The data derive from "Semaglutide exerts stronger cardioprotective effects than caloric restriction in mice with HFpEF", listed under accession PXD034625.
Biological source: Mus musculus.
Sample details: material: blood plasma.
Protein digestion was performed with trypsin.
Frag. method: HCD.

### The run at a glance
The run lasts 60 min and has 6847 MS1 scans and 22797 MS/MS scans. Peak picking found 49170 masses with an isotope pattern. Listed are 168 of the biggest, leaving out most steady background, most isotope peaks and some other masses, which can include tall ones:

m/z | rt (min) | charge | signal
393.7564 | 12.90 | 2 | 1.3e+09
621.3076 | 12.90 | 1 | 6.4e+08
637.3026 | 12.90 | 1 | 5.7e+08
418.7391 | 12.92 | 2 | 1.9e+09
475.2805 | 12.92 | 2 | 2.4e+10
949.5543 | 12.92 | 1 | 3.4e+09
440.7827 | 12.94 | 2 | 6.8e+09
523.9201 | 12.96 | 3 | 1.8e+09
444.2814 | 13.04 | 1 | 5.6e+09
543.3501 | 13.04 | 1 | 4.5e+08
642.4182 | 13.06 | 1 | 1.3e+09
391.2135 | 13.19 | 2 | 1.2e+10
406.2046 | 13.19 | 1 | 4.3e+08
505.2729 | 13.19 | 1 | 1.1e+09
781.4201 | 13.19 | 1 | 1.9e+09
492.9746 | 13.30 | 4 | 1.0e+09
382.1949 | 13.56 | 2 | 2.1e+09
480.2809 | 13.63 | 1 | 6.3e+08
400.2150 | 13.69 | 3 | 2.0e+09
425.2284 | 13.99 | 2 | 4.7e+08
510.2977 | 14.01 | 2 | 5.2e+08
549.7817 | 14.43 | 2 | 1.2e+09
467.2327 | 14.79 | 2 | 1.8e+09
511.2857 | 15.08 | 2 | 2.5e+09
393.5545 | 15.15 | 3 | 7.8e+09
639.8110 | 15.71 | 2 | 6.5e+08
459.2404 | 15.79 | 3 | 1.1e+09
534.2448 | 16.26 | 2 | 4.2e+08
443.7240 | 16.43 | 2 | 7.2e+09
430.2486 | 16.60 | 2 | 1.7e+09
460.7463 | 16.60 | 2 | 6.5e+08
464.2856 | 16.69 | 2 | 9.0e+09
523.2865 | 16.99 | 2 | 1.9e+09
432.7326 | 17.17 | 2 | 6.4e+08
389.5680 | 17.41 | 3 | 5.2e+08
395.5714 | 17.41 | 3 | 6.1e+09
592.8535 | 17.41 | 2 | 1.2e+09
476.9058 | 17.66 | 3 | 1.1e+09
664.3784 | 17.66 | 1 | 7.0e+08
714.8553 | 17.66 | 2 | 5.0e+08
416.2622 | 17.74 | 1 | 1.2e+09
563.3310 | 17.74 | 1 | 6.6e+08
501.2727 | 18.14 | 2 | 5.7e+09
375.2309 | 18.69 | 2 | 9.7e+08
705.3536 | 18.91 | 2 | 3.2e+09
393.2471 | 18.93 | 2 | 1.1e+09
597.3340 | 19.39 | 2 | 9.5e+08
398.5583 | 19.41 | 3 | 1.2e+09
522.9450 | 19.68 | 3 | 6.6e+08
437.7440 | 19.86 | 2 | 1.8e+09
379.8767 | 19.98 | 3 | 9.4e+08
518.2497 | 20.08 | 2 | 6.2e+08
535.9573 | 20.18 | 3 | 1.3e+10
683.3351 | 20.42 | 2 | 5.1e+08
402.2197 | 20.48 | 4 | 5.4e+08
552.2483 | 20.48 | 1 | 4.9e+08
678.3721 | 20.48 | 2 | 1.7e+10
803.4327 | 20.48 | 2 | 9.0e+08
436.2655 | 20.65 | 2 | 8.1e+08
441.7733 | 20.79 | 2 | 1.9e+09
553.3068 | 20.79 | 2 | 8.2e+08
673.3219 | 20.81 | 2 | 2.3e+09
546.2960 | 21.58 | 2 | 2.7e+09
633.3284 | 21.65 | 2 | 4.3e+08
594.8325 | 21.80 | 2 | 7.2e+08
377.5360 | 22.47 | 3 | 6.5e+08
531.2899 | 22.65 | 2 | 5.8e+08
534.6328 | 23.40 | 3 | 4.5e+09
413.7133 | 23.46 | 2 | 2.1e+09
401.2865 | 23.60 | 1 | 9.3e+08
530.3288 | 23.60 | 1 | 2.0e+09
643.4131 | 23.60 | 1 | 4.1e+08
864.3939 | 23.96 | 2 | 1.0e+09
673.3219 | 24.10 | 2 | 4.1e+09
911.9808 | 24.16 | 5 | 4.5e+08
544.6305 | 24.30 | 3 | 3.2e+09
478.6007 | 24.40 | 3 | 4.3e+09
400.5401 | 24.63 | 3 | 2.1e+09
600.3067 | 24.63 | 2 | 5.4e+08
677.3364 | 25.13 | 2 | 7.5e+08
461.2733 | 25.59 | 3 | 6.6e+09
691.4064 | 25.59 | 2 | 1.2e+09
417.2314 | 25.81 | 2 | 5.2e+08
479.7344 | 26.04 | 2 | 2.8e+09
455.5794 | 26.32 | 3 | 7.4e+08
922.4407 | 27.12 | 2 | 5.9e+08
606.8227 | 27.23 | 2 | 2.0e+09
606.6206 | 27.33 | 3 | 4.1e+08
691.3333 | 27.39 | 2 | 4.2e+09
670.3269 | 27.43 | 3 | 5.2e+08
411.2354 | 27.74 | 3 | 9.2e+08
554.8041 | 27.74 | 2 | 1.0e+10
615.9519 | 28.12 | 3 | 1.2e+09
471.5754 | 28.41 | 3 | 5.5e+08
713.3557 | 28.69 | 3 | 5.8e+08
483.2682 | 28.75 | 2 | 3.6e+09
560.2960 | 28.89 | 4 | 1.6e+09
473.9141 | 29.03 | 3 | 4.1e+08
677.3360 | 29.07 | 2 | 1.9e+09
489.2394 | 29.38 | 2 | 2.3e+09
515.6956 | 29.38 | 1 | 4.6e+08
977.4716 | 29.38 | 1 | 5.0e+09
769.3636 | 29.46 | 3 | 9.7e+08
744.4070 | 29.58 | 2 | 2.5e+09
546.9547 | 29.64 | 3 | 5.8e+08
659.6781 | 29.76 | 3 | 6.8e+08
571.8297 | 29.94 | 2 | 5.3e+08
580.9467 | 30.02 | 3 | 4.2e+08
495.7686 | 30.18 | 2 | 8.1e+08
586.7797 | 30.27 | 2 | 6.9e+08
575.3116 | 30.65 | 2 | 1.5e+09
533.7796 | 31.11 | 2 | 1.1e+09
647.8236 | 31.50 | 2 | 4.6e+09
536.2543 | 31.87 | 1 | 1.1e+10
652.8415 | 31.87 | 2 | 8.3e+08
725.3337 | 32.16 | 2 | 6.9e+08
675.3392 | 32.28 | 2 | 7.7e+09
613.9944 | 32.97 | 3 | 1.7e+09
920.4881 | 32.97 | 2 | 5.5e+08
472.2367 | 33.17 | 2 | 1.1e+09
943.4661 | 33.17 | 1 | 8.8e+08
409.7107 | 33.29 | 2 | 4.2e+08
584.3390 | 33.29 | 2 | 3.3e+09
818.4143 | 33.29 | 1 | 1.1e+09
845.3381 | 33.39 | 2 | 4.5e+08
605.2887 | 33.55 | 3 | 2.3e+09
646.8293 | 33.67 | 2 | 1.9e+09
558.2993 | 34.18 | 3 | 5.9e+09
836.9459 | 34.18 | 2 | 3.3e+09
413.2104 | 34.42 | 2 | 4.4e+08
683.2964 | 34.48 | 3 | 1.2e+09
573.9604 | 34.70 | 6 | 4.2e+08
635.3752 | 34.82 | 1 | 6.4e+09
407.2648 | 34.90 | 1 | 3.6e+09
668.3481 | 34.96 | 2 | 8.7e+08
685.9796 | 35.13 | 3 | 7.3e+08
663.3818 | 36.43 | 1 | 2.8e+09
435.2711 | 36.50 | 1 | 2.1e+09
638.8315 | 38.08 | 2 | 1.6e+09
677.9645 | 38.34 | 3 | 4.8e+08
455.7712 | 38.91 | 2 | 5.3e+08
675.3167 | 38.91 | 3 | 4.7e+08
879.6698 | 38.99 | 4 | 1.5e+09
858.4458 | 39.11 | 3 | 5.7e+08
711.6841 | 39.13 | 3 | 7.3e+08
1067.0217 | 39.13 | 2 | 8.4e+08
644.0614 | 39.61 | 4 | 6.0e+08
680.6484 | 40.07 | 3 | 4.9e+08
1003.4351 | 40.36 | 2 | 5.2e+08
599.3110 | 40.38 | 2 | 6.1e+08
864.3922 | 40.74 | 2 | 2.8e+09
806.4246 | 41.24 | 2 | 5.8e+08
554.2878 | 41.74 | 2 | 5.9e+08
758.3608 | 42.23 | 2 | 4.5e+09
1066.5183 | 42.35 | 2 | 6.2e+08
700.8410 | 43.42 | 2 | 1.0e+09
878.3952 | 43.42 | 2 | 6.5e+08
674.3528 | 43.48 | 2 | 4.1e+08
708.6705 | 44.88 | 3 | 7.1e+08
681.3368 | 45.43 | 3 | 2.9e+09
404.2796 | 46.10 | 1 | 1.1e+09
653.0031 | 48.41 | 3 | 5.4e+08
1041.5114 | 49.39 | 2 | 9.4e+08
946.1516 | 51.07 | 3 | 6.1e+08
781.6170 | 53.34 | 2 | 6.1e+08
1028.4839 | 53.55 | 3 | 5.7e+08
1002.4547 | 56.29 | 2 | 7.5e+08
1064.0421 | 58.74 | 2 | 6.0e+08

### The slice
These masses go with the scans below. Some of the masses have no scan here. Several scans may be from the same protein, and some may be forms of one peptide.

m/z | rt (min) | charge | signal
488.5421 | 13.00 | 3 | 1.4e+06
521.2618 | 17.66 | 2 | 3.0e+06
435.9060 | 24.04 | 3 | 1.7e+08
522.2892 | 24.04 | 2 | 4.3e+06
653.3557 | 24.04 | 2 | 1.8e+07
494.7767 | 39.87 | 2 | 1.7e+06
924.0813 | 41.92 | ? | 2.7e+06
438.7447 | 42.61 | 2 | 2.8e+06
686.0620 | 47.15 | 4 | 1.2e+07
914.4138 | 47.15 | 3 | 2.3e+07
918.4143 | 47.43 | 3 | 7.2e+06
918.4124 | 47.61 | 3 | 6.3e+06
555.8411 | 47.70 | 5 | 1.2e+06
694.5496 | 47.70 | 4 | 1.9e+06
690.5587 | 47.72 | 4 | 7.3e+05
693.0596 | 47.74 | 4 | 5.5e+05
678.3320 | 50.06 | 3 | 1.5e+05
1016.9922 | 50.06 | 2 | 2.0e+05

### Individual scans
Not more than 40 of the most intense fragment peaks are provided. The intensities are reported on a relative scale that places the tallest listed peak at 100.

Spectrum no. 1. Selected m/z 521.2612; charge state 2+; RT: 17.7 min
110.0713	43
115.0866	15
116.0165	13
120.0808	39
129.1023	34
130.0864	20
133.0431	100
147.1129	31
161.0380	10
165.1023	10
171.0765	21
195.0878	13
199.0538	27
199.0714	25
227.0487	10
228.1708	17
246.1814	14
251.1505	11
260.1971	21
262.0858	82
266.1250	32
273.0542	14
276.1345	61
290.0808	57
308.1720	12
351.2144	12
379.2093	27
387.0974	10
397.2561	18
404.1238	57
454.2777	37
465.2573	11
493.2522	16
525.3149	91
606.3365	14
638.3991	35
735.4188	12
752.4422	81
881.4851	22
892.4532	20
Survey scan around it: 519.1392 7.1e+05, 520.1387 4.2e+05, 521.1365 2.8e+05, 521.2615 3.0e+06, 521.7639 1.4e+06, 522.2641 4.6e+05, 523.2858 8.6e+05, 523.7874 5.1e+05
Interpreted peaks: 110.0713 -> H immonium, 129.1023 -> y1-H2O, 130.0864 -> y1-NH3, 133.0431 -> a1, 147.1129 -> y1, 195.0878 -> internal-GH, 251.1505 -> internal-HL, 260.1971 -> y2, 262.0858 -> a2, 266.1250 -> internal-AGH, 290.0808 -> b2, 308.1720 -> internal-GHL, 379.2093 -> internal-IAGH, 387.0974 -> b3-NH3, 397.2561 -> y3, 404.1238 -> b3, 454.2777 -> y4, 525.3149 -> y5, 638.3991 -> y6, 735.4188 -> y7-NH3, 752.4422 -> y7, 881.4851 -> y8
Proposed peptide: C[Carbamidomethyl]ENIAGHLK
Conf.: 0.99
From: Catalase (Cat, P24270)

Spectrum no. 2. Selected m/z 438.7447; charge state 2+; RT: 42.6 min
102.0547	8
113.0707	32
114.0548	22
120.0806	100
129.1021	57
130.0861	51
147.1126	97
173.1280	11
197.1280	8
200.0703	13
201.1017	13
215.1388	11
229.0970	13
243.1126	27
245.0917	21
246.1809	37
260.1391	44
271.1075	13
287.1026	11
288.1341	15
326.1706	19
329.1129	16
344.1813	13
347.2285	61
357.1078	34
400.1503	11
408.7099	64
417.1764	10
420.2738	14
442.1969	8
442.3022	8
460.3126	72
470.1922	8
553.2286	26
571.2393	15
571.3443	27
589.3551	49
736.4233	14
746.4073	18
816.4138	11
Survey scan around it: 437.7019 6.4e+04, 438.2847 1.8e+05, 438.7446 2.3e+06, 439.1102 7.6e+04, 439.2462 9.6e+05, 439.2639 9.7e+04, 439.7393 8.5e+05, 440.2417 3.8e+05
Interpreted peaks: 102.0547 -> E immonium, 113.0707 -> a1, 120.0806 -> F immonium, 129.1021 -> y1-H2O, 130.0861 -> y1-NH3, 147.1126 -> y1, 197.1280 -> internal-IT-H2O, 215.1388 -> internal-IT, 246.1809 -> y2, 260.1391 -> a2, 271.1075 -> b2-NH3, 288.1341 -> b2, 326.1706 -> internal-EIT-H2O, 344.1813 -> internal-EIT, 347.2285 -> y3, 400.1503 -> b3-NH3, 417.1764 -> b3, 442.3022 -> y4-H2O, 460.3126 -> y4, 571.3443 -> y5-H2O, 589.3551 -> y5, 736.4233 -> y6
Proposed peptide: [Delta:H(2)C(2)]-NFEITVK
Conf.: 0.75
From: Complement C5 (C5, P06684), if the peptide is right

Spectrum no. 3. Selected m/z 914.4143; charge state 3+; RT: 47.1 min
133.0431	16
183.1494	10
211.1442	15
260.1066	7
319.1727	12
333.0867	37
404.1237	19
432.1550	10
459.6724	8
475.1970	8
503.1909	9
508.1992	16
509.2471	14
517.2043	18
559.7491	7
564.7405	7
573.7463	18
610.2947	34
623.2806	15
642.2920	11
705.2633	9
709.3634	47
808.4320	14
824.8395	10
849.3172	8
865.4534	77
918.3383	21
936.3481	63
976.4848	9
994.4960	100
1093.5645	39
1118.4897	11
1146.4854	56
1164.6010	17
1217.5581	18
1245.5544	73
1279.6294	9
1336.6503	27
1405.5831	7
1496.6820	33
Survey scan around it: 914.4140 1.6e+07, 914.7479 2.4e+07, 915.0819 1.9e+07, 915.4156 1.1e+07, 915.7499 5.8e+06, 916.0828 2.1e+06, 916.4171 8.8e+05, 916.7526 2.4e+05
Interpreted peaks: 133.0431 -> C(cam) immonium, 183.1494 -> internal-PL-CO, 211.1442 -> internal-PL, 260.1066 -> internal-VC[Carbamidomethyl], 319.1727 -> y3, 333.0867 -> internal-C[Carbamidomethyl]GD, 404.1237 -> internal-C[Carbamidomethyl]GDA, 432.1550 -> internal-VC[Carbamidomethyl]GD, 459.6724 -> b9-H2O^2, 508.1992 -> b10-H2O^2, 509.2471 -> y4, 517.2043 -> b10^2, 564.7405 -> b11-H2O^2, 573.7463 -> b11^2, 610.2947 -> y5, 623.2806 -> b12^2, 642.2920 -> internal-PLVC[Carbamidomethyl]GD, 705.2633 -> b6, 709.3634 -> y6, 808.4320 -> y7, 824.8395 -> b16^2, 849.3172 -> b8, 865.4534 -> y8, 918.3383 -> b9-H2O, 936.3481 -> b9, 976.4848 -> y9-H2O, 994.4960 -> y9, 1093.5645 -> y10, 1118.4897 -> a11, 1146.4854 -> b11, 1164.6010 -> y11, 1217.5581 -> a12, 1245.5544 -> b12, 1279.6294 -> y12, 1336.6503 -> y13, 1405.5831 -> b13, 1496.6820 -> y14
Proposed peptide: DTC[Carbamidomethyl]RGDSGSPLVC[Carbamidomethyl]GDAVEGVVTW[Trp->Kynurenin]GSR
Conf.: 0.90
From: Complement factor D (Cfd, P03953)

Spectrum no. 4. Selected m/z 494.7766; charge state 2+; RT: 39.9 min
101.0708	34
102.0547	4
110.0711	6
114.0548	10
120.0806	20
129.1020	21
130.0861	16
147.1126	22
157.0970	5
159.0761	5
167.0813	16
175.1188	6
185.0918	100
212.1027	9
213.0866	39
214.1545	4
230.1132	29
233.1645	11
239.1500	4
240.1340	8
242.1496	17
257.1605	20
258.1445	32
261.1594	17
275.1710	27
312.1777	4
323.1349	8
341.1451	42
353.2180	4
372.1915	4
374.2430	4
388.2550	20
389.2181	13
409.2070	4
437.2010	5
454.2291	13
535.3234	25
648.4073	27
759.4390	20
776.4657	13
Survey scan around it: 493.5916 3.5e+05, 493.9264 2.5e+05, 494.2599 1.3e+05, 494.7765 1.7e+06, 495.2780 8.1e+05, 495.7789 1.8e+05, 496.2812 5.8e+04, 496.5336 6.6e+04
Interpreted peaks: 101.0708 -> Q immonium, 114.0548 -> a1, 120.0806 -> F immonium, 129.1020 -> y1-H2O, 130.0861 -> y1-NH3, 147.1126 -> y1, 185.0918 -> a2, 213.0866 -> b2, 214.1545 -> internal-QL-CO, 233.1645 -> internal-LF-CO, 242.1496 -> internal-QL, 257.1605 -> y2-H2O, 258.1445 -> y2-NH3, 261.1594 -> internal-LF, 275.1710 -> y2, 323.1349 -> b3-H2O, 341.1451 -> b3, 374.2430 -> internal-LFI, 388.2550 -> y3, 389.2181 -> internal-QLF, 437.2010 -> b4-NH3, 454.2291 -> b4, 535.3234 -> y4, 648.4073 -> y5, 759.4390 -> y6-NH3, 776.4657 -> y6
Proposed peptide: [Delta:H(2)C(2)]-DAQLFIQK
Conf.: 0.90
From: Catalase (Cat, P24270)

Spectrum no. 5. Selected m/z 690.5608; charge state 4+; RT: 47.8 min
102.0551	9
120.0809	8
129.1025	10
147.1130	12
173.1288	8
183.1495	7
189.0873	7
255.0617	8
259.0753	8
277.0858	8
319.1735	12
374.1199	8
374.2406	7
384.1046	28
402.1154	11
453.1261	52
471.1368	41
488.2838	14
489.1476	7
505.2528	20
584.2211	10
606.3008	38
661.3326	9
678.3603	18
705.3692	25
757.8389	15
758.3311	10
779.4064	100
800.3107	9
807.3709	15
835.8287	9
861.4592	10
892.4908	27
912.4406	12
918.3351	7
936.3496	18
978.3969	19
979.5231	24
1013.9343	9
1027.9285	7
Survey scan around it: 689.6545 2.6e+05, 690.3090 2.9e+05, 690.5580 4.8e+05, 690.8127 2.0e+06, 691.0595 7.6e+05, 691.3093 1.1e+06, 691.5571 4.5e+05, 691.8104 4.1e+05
Interpreted peaks: 102.0551 -> E immonium, 189.0873 -> a2, 319.1735 -> y3, 505.2528 -> y4, 606.3008 -> y5, 705.3692 -> y6, 757.8389 -> y14^2, 800.3107 -> b15^2, 807.3709 -> y15^2, 835.8287 -> b16^2, 861.4592 -> y8, 912.4406 -> y17^2, 918.3351 -> b9-H2O, 936.3496 -> b9, 978.3969 -> b19^2, 1027.9285 -> b20^2
Proposed peptide: DTC[Carbamidomethyl]RGDSGSPLVC[Carbamidomethyl]GDAVEGVVTWGSR plus a sodium ion in place of a proton (+21.982 Da), site not determined
Conf.: 0.40
From: Complement factor D (Cfd, P03953), if the peptide is right

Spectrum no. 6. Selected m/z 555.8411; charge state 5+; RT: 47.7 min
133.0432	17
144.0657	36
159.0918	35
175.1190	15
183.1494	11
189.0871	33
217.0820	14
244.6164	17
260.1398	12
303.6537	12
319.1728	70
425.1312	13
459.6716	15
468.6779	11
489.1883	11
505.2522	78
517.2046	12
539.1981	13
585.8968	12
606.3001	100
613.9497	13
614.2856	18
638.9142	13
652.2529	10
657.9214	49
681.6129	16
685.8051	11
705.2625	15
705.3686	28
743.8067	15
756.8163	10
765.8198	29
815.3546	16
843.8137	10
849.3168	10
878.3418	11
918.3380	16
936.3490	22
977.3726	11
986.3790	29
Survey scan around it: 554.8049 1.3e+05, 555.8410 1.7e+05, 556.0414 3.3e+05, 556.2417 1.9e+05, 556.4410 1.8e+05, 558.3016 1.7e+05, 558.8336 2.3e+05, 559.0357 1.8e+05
Compared with scan 3, this peptide measures about 33.95 Da heavier. Recurring here: scan 3's b6, b8, b9, b10^2 and y3.
Interpreted peaks: 133.0432 -> C(cam) immonium, 159.0918 -> W immonium, 175.1190 -> y1, 189.0871 -> a2, 217.0820 -> b2, 244.6164 -> y4-NH3^2, 303.6537 -> y5^2, 319.1728 -> y3, 459.6716 -> b9-H2O^2, 468.6779 -> b9^2, 489.1883 -> internal-C[Carbamidomethyl]RGD, 505.2522 -> y4, 517.2046 -> b10^2, 606.3001 -> y5, 685.8051 -> y13^2, 705.2625 -> b6, 705.3686 -> y6, 756.8163 -> y14-H2O^2, 765.8198 -> y14^2, 815.3546 -> y15^2, 843.8137 -> b16^2, 849.3168 -> b8, 918.3380 -> b9-H2O, 936.3490 -> b9, 977.3726 -> b19-H2O^2, 986.3790 -> b19^2
Proposed peptide: DTC[Carbamidomethyl]RGDSGSPLVC[Carbamidomethyl]GDAVEGVVTWGSR with a calcium ion in place of two protons (+37.947 Da) (unlocalised)
Conf.: 0.90
From: Complement factor D (Cfd, P03953)

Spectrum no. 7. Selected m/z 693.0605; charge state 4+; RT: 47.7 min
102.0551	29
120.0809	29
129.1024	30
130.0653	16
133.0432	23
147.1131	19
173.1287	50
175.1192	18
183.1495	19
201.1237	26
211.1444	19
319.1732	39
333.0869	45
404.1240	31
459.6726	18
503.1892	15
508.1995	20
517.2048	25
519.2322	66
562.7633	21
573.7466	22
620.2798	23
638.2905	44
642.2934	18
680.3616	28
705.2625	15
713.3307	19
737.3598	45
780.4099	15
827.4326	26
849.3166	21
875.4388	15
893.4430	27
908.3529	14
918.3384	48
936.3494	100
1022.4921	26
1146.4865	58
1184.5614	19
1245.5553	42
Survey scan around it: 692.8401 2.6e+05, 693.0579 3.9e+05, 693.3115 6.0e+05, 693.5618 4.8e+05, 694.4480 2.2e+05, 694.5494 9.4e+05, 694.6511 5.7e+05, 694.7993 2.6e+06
Interpreted peaks: 102.0551 -> E immonium, 133.0432 -> C(cam) immonium, 173.1287 -> internal-VT-CO, 175.1192 -> y1, 183.1495 -> internal-PL-CO, 201.1237 -> internal-VT, 211.1444 -> internal-PL, 319.1732 -> y3, 333.0869 -> internal-C[Carbamidomethyl]GD, 404.1240 -> internal-C[Carbamidomethyl]GDA, 459.6726 -> b9-H2O^2, 508.1995 -> b10-H2O^2, 517.2048 -> b10^2, 519.2322 -> y4-H2O, 573.7466 -> b11^2, 620.2798 -> y5-H2O, 638.2905 -> y5, 642.2934 -> internal-PLVC[Carbamidomethyl]GD, 705.2625 -> b6, 737.3598 -> y6, 849.3166 -> b8, 875.4388 -> y8-H2O, 893.4430 -> y8, 908.3529 -> a9, 918.3384 -> b9-H2O, 936.3494 -> b9, 1022.4921 -> y9, 1146.4865 -> b11, 1245.5553 -> b12
Proposed peptide: DTC[Carbamidomethyl]RGDSGSPLVC[Carbamidomethyl]GDAVEGVVTW[Dioxidation]GSR
Conf.: 0.40
From: Complement factor D (Cfd, P03953), if the peptide is right

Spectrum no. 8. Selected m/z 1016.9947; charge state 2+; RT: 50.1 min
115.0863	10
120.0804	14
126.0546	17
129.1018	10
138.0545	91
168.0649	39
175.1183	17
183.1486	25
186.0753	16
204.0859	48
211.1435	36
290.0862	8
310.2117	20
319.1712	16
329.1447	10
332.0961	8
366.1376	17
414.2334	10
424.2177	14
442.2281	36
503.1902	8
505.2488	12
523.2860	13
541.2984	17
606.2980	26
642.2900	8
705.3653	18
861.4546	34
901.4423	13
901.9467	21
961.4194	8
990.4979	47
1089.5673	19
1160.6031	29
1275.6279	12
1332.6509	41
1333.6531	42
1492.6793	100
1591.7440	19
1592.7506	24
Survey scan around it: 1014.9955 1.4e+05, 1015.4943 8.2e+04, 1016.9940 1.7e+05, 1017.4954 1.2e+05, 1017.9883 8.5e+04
Compared with scan 6, this peptide measures about 742.19 Da lighter. Shared peaks include scan 6's y1, y3, y4, y5 and y6.
Interpreted peaks: 175.1183 -> y1, 183.1486 -> internal-PL-CO, 211.1435 -> internal-PL, 310.2117 -> internal-PLV, 319.1712 -> y3, 329.1447 -> b4, 414.2334 -> a5, 424.2177 -> b5-H2O, 442.2281 -> b5, 505.2488 -> y4, 523.2860 -> b6-H2O, 541.2984 -> b6, 606.2980 -> y5, 642.2900 -> internal-PLVC[Carbamidomethyl]GD, 705.3653 -> y6, 861.4546 -> y8, 901.4423 -> y17^2, 901.9467 -> y17^2+i, 990.4979 -> y9, 1089.5673 -> y10, 1160.6031 -> y11, 1275.6279 -> y12, 1332.6509 -> y13, 1333.6531 -> y13+i, 1492.6793 -> y14, 1591.7440 -> y15, 1592.7506 -> y15+i
Proposed peptide: SGSPLVC[Carbamidomethyl]GDAVEGVVTWGSR
Conf.: 0.99
From: Complement factor D (Cfd, P03953)

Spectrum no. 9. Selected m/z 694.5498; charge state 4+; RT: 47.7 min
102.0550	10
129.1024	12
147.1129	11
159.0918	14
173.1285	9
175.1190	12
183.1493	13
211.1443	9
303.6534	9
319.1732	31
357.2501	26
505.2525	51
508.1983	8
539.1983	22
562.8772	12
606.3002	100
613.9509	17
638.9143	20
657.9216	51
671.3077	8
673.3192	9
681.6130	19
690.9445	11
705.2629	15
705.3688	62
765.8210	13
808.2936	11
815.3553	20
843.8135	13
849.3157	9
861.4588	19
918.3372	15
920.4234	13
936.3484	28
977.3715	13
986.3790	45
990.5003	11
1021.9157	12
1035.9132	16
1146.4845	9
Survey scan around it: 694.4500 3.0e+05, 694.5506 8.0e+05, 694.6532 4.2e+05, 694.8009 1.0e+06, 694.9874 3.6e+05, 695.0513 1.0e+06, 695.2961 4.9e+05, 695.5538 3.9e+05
The same neutral mass as scan 6, at another charge and at about the same time. The peaks in common include that scan's y1, y3, y4, y5, y5^2, y6, y14^2 and y15^2.
Interpreted peaks: 102.0550 -> E immonium, 159.0918 -> W immonium, 175.1190 -> y1, 183.1493 -> internal-PL-CO, 211.1443 -> internal-PL, 303.6534 -> y5^2, 319.1732 -> y3, 505.2525 -> y4, 508.1983 -> b10-H2O^2, 606.3002 -> y5, 705.2629 -> b6, 705.3688 -> y6, 765.8210 -> y14^2, 808.2936 -> b15^2, 815.3553 -> y15^2, 843.8135 -> b16^2, 849.3157 -> b8, 861.4588 -> y8, 918.3372 -> b9-H2O, 920.4234 -> y17^2, 936.3484 -> b9, 977.3715 -> b19-H2O^2, 986.3790 -> b19^2, 990.5003 -> y9, 1035.9132 -> b20^2, 1146.4845 -> b11
Proposed peptide: DTC[Carbamidomethyl]RGDSGSPLVC[Carbamidomethyl]GDAVEGVVTWGSR and a calcium ion in place of two protons (+37.947 Da), position not fixed by the fragments
Conf.: 0.90
From: Complement factor D (Cfd, P03953)

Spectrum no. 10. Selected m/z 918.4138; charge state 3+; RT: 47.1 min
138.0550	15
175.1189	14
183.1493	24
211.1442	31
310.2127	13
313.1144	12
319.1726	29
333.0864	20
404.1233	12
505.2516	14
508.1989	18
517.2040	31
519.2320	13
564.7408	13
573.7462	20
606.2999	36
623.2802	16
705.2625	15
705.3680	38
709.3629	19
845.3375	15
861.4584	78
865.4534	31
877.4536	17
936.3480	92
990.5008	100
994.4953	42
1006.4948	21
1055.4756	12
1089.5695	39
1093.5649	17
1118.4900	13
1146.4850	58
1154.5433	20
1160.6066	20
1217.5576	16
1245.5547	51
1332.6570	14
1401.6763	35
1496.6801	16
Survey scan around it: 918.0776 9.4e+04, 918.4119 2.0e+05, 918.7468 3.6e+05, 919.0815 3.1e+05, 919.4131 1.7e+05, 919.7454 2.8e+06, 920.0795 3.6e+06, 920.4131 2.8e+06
Interpreted peaks: nothing assigned
Proposed peptide: no reliable match

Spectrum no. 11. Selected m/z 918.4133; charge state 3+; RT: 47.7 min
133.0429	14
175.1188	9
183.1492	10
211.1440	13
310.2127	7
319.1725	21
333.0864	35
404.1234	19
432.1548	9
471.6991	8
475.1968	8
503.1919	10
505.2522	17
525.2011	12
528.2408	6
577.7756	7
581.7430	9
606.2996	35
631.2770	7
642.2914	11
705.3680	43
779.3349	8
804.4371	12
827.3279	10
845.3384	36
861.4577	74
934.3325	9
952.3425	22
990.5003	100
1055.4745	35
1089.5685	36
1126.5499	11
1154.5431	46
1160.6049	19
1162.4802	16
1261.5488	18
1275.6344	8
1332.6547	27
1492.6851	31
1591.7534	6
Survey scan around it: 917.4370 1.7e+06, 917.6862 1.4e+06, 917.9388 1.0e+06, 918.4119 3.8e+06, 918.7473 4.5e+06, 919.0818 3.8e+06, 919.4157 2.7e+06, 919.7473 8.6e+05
Interpreted peaks: nothing assigned
Proposed peptide: unknown

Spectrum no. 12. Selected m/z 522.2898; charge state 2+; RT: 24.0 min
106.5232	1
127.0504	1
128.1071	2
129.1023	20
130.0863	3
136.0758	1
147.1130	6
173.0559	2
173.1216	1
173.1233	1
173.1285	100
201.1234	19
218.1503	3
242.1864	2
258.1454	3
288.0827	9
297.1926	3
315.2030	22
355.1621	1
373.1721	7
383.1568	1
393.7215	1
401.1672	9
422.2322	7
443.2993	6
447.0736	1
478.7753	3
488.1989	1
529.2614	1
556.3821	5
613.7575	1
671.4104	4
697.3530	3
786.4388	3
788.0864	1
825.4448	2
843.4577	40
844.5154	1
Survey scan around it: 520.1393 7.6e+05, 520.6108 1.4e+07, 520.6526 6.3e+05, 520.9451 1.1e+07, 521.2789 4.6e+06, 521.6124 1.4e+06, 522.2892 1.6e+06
Interpreted peaks: 129.1023 -> y1-H2O, 130.0863 -> y1-NH3, 147.1130 -> y1, 173.0559 -> internal-GD, 173.1285 -> a2, 201.1234 -> b2, 218.1503 -> y2, 242.1864 -> internal-LK, 258.1454 -> b3, 288.0827 -> internal-GDD, 297.1926 -> y3-H2O, 315.2030 -> y3, 355.1621 -> b4-H2O, 373.1721 -> b4, 393.7215 -> y7^2, 401.1672 -> internal-LGDD, 422.2322 -> y8^2, 443.2993 -> y4, 478.7753 -> y9^2, 488.1989 -> b5, 556.3821 -> y5, 671.4104 -> y6, 786.4388 -> y7, 825.4448 -> y8-H2O, 843.4577 -> y8
Proposed peptide: SLGDDLKPAK
Conf.: 0.99
From: Complement C5 (C5, P06684)

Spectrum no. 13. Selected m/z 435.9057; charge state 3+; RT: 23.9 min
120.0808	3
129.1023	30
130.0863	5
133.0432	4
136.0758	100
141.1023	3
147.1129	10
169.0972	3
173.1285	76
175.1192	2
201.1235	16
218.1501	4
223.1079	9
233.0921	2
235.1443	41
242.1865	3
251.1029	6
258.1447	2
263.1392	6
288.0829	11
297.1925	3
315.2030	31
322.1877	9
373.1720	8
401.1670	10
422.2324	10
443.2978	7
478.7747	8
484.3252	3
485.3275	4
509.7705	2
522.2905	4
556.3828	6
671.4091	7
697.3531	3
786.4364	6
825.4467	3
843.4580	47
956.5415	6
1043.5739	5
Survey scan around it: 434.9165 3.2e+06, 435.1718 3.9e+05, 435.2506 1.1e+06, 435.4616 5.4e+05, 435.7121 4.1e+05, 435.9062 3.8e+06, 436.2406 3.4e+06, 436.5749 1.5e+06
Relative to scan 12, the neutral mass is about 262.13 Da heavier. The two peak together, so the shorter may have broken off the longer in the ion source. The peaks in common include scan 12's y3, y4, y5, y6, y7, y8, y8^2 and y9^2.
Interpreted peaks: 129.1023 -> y1-H2O, 130.0863 -> y1-NH3, 136.0758 -> Y immonium, 141.1023 -> internal-PA-CO, 147.1129 -> y1, 169.0972 -> internal-PA, 201.1235 -> y2-NH3, 218.1501 -> y2, 223.1079 -> internal-YS-CO, 233.0921 -> internal-YS-H2O, 235.1443 -> a2, 242.1865 -> internal-LK, 251.1029 -> internal-YS, 258.1447 -> internal-SLG, 263.1392 -> b2, 288.0829 -> internal-GDD, 297.1925 -> y3-H2O, 315.2030 -> y3, 373.1720 -> internal-SLGD, 401.1670 -> internal-LGDD, 422.2324 -> y8^2, 443.2978 -> y4, 478.7747 -> y9^2, 522.2905 -> y10^2, 556.3828 -> y5, 671.4091 -> y6, 786.4364 -> y7, 825.4467 -> y8-H2O, 843.4580 -> y8, 956.5415 -> y9, 1043.5739 -> y10
Proposed peptide: VYSLGDDLKPAK
Conf.: 0.99
From: Complement C5 (C5, P06684)

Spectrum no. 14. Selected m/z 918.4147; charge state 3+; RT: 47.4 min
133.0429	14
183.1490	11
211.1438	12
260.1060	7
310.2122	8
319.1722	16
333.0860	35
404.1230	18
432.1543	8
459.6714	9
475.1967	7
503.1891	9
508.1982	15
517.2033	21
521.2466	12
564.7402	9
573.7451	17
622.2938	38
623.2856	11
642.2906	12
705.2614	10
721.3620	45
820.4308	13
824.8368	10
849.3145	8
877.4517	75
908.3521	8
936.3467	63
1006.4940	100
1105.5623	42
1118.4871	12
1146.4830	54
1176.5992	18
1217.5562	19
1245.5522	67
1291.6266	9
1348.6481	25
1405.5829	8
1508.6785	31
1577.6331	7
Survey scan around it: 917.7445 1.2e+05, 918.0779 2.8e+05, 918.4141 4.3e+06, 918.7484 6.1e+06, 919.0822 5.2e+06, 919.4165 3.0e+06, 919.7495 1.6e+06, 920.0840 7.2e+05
Relative to scan 3, the neutral mass is about 12.00 Da heavier. Shared peaks include scan 3's b10^2, b11, b11^2, b12, b12^2, b13, b16^2 and y3. Shifted by that mass: scan 3's y4 to 521.2466, y5 to 622.2938, y6 to 721.3620, y7 to 820.4308, y8 to 877.4517.
Interpreted peaks: 133.0429 -> C(cam) immonium, 183.1490 -> internal-PL-CO, 211.1438 -> internal-PL, 260.1060 -> internal-VC[Carbamidomethyl], 310.2122 -> internal-PLV, 319.1722 -> y3, 333.0860 -> internal-C[Carbamidomethyl]GD, 404.1230 -> internal-C[Carbamidomethyl]GDA, 432.1543 -> internal-VC[Carbamidomethyl]GD, 459.6714 -> b9-H2O^2, 508.1982 -> b10-H2O^2, 517.2033 -> b10^2, 521.2466 -> y4, 564.7402 -> b11-H2O^2, 573.7451 -> b11^2, 622.2938 -> y5, 623.2856 -> b12^2, 642.2906 -> internal-PLVC[Carbamidomethyl]GD, 705.2614 -> b6, 721.3620 -> y6, 820.4308 -> y7, 824.8368 -> b16^2, 849.3145 -> b8, 877.4517 -> y8, 908.3521 -> a9, 936.3467 -> b9, 1006.4940 -> y9, 1105.5623 -> y10, 1118.4871 -> a11, 1146.4830 -> b11, 1176.5992 -> y11, 1217.5562 -> a12, 1245.5522 -> b12, 1291.6266 -> y12, 1348.6481 -> y13, 1405.5829 -> b13, 1508.6785 -> y14, 1577.6331 -> b15
Proposed peptide: DTC[Carbamidomethyl]RGDSGSPLVC[Carbamidomethyl]GDAVEGVVTW[Oxidation]GSR
Conf.: 0.90
From: Complement factor D (Cfd, P03953)

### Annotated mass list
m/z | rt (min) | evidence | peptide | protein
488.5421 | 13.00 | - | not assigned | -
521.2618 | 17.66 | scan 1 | C[Carbamidomethyl]ENIAGHLK | Cat
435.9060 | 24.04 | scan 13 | VYSLGDDLKPAK | C5
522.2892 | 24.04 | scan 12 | SLGDDLKPAK | C5
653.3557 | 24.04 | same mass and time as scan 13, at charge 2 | VYSLGDDLKPAK | C5
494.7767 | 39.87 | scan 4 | [Delta:H(2)C(2)]-DAQLFIQK | Cat
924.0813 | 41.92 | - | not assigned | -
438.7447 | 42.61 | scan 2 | [Delta:H(2)C(2)]-NFEITVK (uncertain) | C5, if the peptide is right
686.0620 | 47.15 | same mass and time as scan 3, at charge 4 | DTC[Carbamidomethyl]RGDSGSPLVC[Carbamidomethyl]GDAVEGVVTW[Trp->Kynurenin]GSR | Cfd
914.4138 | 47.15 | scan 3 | DTC[Carbamidomethyl]RGDSGSPLVC[Carbamidomethyl]GDAVEGVVTW[Trp->Kynurenin]GSR | Cfd
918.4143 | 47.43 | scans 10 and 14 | DTC[Carbamidomethyl]RGDSGSPLVC[Carbamidomethyl]GDAVEGVVTW[Oxidation]GSR | Cfd
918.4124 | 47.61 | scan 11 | not assigned | -
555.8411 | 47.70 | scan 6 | DTC[Carbamidomethyl]RGDSGSPLVC[Carbamidomethyl]GDAVEGVVTWGSR plus a calcium ion in place of two protons (+37.947 Da), site not determined | Cfd
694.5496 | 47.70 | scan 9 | DTC[Carbamidomethyl]RGDSGSPLVC[Carbamidomethyl]GDAVEGVVTWGSR with a calcium ion in place of two protons (+37.947 Da) (unlocalised) | Cfd
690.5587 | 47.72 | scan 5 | DTC[Carbamidomethyl]RGDSGSPLVC[Carbamidomethyl]GDAVEGVVTWGSR and a sodium ion in place of a proton (+21.982 Da), position not fixed by the fragments (only a guess) | Cfd, if the peptide is right
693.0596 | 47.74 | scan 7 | DTC[Carbamidomethyl]RGDSGSPLVC[Carbamidomethyl]GDAVEGVVTW[Dioxidation]GSR (only a guess) | Cfd, if the peptide is right
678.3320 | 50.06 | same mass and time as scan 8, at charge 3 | SGSPLVC[Carbamidomethyl]GDAVEGVVTWGSR | Cfd
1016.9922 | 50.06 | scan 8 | SGSPLVC[Carbamidomethyl]GDAVEGVVTWGSR | Cfd

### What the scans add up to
- Scans 1 and 4: 2 peptides of Catalase (Cat, P24270). These scans cover residues 460-476 of its 527 residues.
- Scans 3, 6, 8, 9 and 14: 2 peptides of Complement factor D (Cfd, P03953). These scans cover residues 203-228 of its 259 residues. Scans 5 and 7 may belong here too.
- Scans 12 and 13: 2 peptides of Complement C5 (C5, P06684). These scans cover residues 145-156 of its 1680 residues. Scan 2 may belong here too.